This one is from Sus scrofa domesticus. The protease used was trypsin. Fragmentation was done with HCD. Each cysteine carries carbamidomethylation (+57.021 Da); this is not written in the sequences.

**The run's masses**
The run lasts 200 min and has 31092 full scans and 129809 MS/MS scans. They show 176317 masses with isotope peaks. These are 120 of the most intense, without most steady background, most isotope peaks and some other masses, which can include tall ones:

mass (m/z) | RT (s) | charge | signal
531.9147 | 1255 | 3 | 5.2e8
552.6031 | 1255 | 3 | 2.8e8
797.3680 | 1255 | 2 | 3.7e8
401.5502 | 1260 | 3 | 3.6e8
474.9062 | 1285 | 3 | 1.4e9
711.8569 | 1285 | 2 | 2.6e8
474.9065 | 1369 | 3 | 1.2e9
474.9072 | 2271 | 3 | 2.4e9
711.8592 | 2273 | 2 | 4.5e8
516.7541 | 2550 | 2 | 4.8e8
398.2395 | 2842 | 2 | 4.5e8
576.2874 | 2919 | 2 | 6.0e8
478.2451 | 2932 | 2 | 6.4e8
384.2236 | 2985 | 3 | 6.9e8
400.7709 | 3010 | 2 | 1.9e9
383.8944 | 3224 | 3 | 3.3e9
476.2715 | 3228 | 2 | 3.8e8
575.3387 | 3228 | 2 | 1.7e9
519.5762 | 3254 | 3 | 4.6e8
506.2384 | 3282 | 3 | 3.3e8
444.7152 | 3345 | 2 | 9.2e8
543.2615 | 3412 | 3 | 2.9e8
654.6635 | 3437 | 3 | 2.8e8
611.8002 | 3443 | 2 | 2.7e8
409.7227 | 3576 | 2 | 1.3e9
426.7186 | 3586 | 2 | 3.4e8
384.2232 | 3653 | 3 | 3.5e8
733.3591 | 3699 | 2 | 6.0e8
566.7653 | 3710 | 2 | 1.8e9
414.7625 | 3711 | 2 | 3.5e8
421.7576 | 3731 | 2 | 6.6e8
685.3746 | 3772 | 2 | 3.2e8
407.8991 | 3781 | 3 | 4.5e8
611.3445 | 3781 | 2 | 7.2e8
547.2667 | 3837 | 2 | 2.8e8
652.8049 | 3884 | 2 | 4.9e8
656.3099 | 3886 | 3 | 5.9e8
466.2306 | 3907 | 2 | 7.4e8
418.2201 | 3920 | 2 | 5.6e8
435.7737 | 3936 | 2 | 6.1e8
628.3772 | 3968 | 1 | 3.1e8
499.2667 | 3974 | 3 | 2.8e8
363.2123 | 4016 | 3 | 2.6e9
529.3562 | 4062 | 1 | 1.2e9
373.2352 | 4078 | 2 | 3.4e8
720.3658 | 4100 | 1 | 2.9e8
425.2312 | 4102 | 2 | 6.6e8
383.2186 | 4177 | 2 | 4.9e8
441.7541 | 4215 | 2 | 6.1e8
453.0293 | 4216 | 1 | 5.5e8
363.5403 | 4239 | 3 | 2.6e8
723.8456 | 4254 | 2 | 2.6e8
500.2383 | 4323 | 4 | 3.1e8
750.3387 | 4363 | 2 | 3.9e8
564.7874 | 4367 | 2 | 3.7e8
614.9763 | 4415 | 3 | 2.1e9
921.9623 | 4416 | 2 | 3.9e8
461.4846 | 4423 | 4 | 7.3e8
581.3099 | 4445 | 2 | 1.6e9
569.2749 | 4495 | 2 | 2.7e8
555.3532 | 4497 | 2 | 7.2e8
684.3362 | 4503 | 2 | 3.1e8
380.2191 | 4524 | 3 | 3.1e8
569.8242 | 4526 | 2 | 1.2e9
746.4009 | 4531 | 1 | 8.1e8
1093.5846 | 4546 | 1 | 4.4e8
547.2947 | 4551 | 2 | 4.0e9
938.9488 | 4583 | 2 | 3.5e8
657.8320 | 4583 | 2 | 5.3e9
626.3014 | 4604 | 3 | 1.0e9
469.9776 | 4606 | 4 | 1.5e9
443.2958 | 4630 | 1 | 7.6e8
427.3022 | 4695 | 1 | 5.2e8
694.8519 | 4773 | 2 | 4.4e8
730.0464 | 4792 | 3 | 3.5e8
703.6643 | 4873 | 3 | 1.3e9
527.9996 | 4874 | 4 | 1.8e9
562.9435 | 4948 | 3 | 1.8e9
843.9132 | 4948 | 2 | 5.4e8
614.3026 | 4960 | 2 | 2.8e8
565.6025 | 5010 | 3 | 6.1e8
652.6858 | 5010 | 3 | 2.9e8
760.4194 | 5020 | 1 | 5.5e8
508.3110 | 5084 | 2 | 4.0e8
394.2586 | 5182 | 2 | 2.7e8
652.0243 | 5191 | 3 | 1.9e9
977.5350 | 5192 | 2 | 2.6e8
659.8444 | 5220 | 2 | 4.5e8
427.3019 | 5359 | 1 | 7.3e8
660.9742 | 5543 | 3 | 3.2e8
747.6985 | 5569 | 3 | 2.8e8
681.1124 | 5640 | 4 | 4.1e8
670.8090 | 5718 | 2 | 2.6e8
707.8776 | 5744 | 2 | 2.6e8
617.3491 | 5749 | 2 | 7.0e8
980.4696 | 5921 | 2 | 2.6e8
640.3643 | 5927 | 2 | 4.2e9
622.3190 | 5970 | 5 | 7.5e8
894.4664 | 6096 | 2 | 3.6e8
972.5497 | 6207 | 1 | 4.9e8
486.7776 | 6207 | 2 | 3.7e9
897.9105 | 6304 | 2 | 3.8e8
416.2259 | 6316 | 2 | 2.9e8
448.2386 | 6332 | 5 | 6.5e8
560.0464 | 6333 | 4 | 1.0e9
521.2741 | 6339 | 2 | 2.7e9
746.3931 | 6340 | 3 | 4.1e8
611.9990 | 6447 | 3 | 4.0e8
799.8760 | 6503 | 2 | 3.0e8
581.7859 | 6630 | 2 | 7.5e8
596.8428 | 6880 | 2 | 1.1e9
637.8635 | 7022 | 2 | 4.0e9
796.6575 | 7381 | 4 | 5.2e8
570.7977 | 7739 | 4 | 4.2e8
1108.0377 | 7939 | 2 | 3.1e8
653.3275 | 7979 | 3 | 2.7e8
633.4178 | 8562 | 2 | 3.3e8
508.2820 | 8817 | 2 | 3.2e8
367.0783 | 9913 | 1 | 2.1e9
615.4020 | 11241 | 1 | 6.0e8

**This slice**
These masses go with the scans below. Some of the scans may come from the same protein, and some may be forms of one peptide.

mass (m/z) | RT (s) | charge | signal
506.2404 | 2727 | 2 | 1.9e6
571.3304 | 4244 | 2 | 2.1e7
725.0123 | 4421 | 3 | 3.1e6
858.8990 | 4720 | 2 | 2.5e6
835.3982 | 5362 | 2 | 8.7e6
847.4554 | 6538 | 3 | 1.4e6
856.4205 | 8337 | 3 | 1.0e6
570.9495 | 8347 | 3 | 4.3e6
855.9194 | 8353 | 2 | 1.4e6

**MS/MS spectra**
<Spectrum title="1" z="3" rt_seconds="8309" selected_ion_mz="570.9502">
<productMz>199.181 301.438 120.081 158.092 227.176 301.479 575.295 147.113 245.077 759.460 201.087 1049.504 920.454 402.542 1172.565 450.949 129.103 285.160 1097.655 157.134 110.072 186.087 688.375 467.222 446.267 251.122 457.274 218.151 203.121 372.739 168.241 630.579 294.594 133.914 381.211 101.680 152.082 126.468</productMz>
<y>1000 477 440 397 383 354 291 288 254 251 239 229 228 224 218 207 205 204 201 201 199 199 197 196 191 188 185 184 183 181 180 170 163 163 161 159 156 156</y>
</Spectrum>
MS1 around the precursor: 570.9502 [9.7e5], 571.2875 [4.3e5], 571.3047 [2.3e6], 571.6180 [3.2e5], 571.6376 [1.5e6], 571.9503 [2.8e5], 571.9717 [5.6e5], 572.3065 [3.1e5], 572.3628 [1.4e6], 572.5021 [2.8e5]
Leading candidate: NAVVMFETMIGHSFK
Chance of being right: 0.99
Source protein: Lysosome-associated membrane glycoprotein 3 (A0A4X1UYT6)
Matched peaks: 147.11 [y1+] | 381.21 [y3+] | 575.30 [y5+] | 688.38 [y6+] | 920.45 [y8+] | 1049.50 [y9+] | 186.09 [b2+] | 285.16 [b3+] | 129.10 [y1-H2O+] | 251.12 [y4-NH3++] | 158.09 [a2+] | 110.07 [H immonium] | 120.08 [F immonium]

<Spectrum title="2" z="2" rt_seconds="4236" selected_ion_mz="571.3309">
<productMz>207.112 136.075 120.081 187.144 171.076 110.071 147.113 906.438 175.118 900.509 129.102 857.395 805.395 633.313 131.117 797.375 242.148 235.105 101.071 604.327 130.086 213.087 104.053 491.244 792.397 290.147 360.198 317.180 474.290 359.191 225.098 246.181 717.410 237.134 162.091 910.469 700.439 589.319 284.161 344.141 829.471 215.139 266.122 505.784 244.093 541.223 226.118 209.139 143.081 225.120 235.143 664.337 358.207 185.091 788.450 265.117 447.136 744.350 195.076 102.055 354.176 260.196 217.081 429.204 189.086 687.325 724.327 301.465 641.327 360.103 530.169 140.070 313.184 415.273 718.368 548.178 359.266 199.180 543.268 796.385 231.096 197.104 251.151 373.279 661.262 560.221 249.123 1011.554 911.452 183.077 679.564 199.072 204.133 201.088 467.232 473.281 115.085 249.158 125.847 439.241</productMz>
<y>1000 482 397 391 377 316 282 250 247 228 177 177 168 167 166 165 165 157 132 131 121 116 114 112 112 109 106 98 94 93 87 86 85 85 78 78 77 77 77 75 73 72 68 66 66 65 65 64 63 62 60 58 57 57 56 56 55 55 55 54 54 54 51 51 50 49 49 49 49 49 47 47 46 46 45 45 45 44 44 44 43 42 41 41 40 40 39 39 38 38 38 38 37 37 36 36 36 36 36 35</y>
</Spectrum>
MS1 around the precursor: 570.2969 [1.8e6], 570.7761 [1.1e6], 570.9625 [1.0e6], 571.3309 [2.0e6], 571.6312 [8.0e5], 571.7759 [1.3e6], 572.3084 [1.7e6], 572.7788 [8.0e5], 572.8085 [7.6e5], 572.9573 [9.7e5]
Leading candidate: LQAEAQQLLK
Chance of being right: 0.90
Source protein: Hsp90 co-chaperone Cdc37 (CDC37, A0A8D0TK45)
Matched peaks: 147.11 [y1+] | 260.20 [y2+] | 373.28 [y3+] | 700.44 [y6+] | 829.47 [y7+] | 900.51 [y8+] | 242.15 [b2+] | 313.18 [b3+] | 641.33 [b6+] | 129.10 [y1-H2O+] | 130.09 [y1-NH3+] | 1011.55 [y9-NH3+] | 505.78 [y9-H2O++] | 225.12 [b2-NH3+] | 101.07 [Q immonium] | 102.06 [E immonium]
Likely interfering peptide: TLSHPQQMALLDQTK, 3+, precursor 570.96. Ions: 215.14 [b2+] | 491.24 [y4+] | 604.33 [y5+] | 664.34 [b6+] | 717.41 [y6+] | 788.45 [y7+] | 792.40 [b7+]

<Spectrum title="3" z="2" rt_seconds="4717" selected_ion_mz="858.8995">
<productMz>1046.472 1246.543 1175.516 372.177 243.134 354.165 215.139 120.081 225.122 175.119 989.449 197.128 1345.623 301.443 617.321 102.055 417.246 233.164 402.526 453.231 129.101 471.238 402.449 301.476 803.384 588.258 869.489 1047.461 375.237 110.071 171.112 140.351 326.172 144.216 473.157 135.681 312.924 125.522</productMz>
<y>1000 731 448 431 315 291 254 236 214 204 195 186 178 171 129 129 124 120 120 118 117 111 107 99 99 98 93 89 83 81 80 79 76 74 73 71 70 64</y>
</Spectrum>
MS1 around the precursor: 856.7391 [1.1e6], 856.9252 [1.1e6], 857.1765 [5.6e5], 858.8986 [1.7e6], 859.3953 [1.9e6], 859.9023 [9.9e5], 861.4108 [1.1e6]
Leading candidate: ELEVAEGEGGEAELER
Chance of being right: 0.99
Source protein: Hsp90 co-chaperone Cdc37 (CDC37, A0A8D0TK45)
Matched peaks: 175.12 [y1+] | 417.25 [y3+] | 617.32 [y5+] | 803.38 [y7+] | 989.45 [y9+] | 1046.47 [y10+] | 1175.52 [y11+] | 588.26 [y11++] | 1246.54 [y12+] | 1345.62 [y13+] | 243.13 [b2+] | 372.18 [b3+] | 471.24 [b4+] | 225.12 [b2-H2O+] | 354.17 [b3-H2O+] | 453.23 [b4-H2O+] | 102.06 [a1+] | 215.14 [a2+] | 171.11 [internal VA]

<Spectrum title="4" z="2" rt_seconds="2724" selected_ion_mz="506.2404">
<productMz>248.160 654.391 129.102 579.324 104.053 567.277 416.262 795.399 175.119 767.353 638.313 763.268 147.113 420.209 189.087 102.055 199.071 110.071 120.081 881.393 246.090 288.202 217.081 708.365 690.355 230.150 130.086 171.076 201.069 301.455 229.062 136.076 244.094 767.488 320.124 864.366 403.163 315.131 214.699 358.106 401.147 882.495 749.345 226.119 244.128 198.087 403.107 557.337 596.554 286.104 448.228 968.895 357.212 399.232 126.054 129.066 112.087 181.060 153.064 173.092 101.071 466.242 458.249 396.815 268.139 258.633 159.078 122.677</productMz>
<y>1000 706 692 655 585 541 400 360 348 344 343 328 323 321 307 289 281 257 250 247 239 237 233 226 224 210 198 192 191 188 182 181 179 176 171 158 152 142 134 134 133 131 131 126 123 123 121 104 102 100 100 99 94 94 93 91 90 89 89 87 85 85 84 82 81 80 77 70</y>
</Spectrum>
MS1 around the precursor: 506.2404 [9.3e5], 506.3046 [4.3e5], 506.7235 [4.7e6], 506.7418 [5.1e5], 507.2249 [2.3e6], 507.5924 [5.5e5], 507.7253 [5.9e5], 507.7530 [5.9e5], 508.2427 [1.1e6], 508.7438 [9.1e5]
Leading candidate: ESSEYQRI
Chance of being right: 0.99
Source protein: Lysosome-associated membrane glycoprotein 3 (A0A4X1UYT6)
Matched peaks: 288.20 [y2+] | 416.26 [y3+] | 579.32 [y4+] | 708.37 [y5+] | 795.40 [y6+] | 217.08 [b2+] | 399.23 [y3-NH3+] | 690.36 [y5-H2O+] | 199.07 [b2-H2O+] | 286.10 [b3-H2O+] | 102.06 [a1+] | 189.09 [a2+] | 448.23 [internal YQR] | 101.07 [Q immonium] | 112.09 [R-NH3 immonium] | 136.08 [Y immonium]

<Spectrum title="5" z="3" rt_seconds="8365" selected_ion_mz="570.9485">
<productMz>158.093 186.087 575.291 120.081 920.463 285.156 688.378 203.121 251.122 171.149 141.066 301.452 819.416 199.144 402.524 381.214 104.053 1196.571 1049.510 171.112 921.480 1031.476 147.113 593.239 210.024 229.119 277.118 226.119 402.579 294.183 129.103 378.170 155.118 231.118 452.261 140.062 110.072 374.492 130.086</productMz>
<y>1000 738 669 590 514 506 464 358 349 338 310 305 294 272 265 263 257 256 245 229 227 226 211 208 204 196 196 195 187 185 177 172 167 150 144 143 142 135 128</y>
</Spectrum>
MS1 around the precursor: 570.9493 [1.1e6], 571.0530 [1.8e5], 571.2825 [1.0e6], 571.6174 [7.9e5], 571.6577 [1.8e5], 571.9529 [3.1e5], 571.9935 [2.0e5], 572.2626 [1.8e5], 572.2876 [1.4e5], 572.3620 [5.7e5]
The same precursor as scan 1. The peaks in common include that scan's b2+, b3+, y1+, y3+, y5+, y6+, y8+ and y9+.
Leading candidate: NAVVMFETMIGHSFK
Chance of being right: 0.99
Source protein: Lysosome-associated membrane glycoprotein 3 (A0A4X1UYT6)
Matched peaks: 147.11 [y1+] | 294.18 [y2+] | 381.21 [y3+] | 575.29 [y5+] | 688.38 [y6+] | 819.42 [y7+] | 920.46 [y8+] | 1049.51 [y9+] | 1196.57 [y10+] | 186.09 [b2+] | 285.16 [b3+] | 129.10 [y1-H2O+] | 130.09 [y1-NH3+] | 251.12 [y4-NH3++] | 158.09 [a2+] | 171.11 [internal AV] | 171.15 [internal VV-CO] | 199.14 [internal VV] | 203.12 [internal VM-CO] | 231.12 [internal VM] | 277.12 [internal FE] | 104.05 [M immonium] | 110.07 [H immonium] | 120.08 [F immonium]

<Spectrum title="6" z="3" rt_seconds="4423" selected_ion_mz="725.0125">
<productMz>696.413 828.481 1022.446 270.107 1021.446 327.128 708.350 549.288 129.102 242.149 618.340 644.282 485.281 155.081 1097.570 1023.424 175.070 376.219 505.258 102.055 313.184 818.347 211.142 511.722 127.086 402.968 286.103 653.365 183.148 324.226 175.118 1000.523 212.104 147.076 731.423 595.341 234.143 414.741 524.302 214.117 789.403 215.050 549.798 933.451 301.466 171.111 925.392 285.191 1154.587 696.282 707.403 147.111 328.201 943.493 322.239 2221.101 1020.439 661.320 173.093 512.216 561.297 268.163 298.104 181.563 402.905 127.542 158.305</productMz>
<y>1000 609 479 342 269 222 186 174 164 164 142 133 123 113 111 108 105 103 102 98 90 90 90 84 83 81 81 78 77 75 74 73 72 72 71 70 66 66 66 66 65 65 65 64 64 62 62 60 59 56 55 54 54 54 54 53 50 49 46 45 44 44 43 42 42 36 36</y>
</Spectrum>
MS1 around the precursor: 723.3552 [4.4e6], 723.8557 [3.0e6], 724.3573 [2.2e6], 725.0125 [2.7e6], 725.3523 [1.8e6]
Leading candidate: SSEAKEGEEAGPGDPLLEAASK with an M+1 precursor
Chance of being right: 0.99
Source protein: Hsp90 co-chaperone Cdc37 (CDC37, A0A8D0TK45)
Matched peaks: 147.11 [y1+] | 234.14 [y2+] | 376.22 [y4+] | 505.26 [y5+] | 618.34 [y6+] | 731.42 [y7+] | 828.48 [y8+] | 414.74 [y8++] | 943.49 [y9+] | 1000.52 [y10+] | 1097.57 [y11+] | 549.29 [y11++] | 1154.59 [y12+] | 175.07 [b2+] | 818.35 [b8+] | 129.10 [y1-H2O+] | 286.10 [b3-H2O+] | 147.08 [a2+] | 270.11 [internal PGD] | 324.23 [internal PLL] | 327.13 [internal GPGD] | 524.30 [internal PLLEA] | 595.34 [internal PLLEAA] | 102.06 [E immonium]

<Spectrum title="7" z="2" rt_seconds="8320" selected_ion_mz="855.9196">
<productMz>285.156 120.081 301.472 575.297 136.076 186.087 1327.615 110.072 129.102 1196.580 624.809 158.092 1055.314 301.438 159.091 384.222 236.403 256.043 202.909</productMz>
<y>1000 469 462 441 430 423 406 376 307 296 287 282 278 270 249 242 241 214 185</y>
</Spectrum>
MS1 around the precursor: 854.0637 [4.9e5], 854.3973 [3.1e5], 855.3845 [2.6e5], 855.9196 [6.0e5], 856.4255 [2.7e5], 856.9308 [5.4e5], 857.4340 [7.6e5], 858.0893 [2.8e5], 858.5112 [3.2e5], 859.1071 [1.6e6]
The same neutral mass as scan 5, in a different charge state. Shared peaks include that scan's b2+, b3+, y5+ and y10+.
Leading candidate: NAVVMFETMIGHSFK
Chance of being right: 0.90
Source protein: Lysosome-associated membrane glycoprotein 3 (A0A4X1UYT6)
Matched peaks: 575.30 [y5+] | 1196.58 [y10+] | 1327.62 [y11+] | 186.09 [b2+] | 285.16 [b3+] | 384.22 [b4+] | 129.10 [y1-H2O+] | 158.09 [a2+] | 110.07 [H immonium] | 120.08 [F immonium]

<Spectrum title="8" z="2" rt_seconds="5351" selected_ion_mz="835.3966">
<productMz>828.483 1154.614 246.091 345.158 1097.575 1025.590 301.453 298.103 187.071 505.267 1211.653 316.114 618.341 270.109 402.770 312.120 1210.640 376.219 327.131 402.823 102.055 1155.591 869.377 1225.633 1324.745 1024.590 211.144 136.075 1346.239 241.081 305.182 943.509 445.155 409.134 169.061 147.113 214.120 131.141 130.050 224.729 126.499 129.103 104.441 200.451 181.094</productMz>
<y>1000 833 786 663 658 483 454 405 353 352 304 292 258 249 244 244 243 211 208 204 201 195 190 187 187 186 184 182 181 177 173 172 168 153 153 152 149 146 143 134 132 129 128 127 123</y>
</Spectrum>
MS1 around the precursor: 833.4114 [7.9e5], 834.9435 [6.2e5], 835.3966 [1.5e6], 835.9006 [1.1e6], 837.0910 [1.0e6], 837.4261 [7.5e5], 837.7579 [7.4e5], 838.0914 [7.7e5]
Leading candidate: EGEEAGPGDPLLEAASK
Chance of being right: 0.99
Source protein: Hsp90 co-chaperone Cdc37 (CDC37, A0A8D0TK45)
Matched peaks: 147.11 [y1+] | 305.18 [y3+] | 376.22 [y4+] | 505.27 [y5+] | 618.34 [y6+] | 828.48 [y8+] | 943.51 [y9+] | 1097.58 [y11+] | 1154.61 [y12+] | 1225.63 [y13+] | 187.07 [b2+] | 316.11 [b3+] | 445.16 [b4+] | 129.10 [y1-H2O+] | 169.06 [b2-H2O+] | 298.10 [b3-H2O+] | 102.06 [a1+] | 211.14 [internal PL] | 270.11 [internal PGD] | 327.13 [internal GPGD]

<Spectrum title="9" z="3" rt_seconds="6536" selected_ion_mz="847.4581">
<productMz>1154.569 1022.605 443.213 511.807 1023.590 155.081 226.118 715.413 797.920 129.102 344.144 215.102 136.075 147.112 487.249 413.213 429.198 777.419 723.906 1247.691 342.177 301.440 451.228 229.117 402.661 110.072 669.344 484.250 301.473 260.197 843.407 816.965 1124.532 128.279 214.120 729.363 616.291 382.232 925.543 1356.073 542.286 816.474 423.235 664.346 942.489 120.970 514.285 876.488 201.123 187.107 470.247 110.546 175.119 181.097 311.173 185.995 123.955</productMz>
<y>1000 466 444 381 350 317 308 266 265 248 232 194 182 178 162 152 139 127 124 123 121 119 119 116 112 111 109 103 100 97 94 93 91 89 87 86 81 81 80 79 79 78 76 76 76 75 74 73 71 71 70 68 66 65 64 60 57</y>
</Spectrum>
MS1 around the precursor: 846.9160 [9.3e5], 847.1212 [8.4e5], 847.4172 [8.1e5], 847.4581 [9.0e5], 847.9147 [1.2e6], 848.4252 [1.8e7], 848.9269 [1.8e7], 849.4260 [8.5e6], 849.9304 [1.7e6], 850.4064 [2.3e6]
Leading candidate: GAAAAAAGQPGTAAPGAPGAPPLPGMAIVK with an M+2 precursor
Chance of being right: 0.90
Source protein: Transcription intermediary factor 1-beta (TRIM28, A0A8D1AHL9)
Matched peaks: 147.11 [y1+] | 715.41 [y7+] | 925.54 [y9+] | 1022.61 [y10+] | 511.81 [y10++] | 342.18 [b5+] | 413.21 [b6+] | 484.25 [b7+] | 129.10 [y1-H2O+] | 214.12 [internal AAA] | 226.12 [internal APG] | 451.23 [internal PGAPGA]

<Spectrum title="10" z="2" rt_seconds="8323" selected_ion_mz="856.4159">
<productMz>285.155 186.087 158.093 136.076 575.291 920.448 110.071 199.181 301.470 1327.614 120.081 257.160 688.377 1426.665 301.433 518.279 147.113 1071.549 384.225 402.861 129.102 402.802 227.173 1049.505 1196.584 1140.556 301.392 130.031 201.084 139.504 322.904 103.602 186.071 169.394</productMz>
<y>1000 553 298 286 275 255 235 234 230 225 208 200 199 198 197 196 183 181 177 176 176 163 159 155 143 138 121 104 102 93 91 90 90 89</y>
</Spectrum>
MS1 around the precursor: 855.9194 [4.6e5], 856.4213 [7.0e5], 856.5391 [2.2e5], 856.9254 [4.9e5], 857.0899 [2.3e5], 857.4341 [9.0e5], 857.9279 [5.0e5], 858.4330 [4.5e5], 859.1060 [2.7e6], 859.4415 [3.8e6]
Leading candidate: NAVVMFETMIGHSFK with an M+1 precursor
Chance of being right: 0.99
Source protein: Lysosome-associated membrane glycoprotein 3 (A0A4X1UYT6)
Matched peaks: 147.11 [y1+] | 518.28 [y4+] | 575.29 [y5+] | 688.38 [y6+] | 920.45 [y8+] | 1049.51 [y9+] | 1196.58 [y10+] | 1327.61 [y11+] | 1426.67 [y12+] | 186.09 [b2+] | 285.16 [b3+] | 384.23 [b4+] | 129.10 [y1-H2O+] | 158.09 [a2+] | 257.16 [a3+] | 110.07 [H immonium] | 120.08 [F immonium]

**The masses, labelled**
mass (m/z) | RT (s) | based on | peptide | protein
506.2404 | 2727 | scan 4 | ESSEYQRI | Lysosome-associated membrane glycoprotein 3 (A0A4X1UYT6)
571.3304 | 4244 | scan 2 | LQAEAQQLLK | CDC37
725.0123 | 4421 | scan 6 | SSEAKEGEEAGPGDPLLEAASK with an M+1 precursor | CDC37
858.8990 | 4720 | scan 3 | ELEVAEGEGGEAELER | CDC37
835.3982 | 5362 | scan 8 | EGEEAGPGDPLLEAASK | CDC37
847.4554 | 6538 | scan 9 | GAAAAAAGQPGTAAPGAPGAPPLPGMAIVK with an M+2 precursor | TRIM28
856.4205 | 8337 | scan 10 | NAVVMFETMIGHSFK with an M+1 precursor | Lysosome-associated membrane glycoprotein 3 (A0A4X1UYT6)
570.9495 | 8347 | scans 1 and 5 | NAVVMFETMIGHSFK | Lysosome-associated membrane glycoprotein 3 (A0A4X1UYT6)
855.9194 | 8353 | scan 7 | NAVVMFETMIGHSFK | Lysosome-associated membrane glycoprotein 3 (A0A4X1UYT6)

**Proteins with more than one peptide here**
- Scans 1, 4, 5, 7 and 10: 2 peptides of Lysosome-associated membrane glycoprotein 3 (A0A4X1UYT6). These scans cover residues 338-352 and 423-430 of its 430 residues.
- Scans 2, 3, 6 and 8: 4 peptides of Hsp90 co-chaperone Cdc37 (CDC37, A0A8D0TK45). These scans cover residues 70-95 and 350-371 of its 380 residues.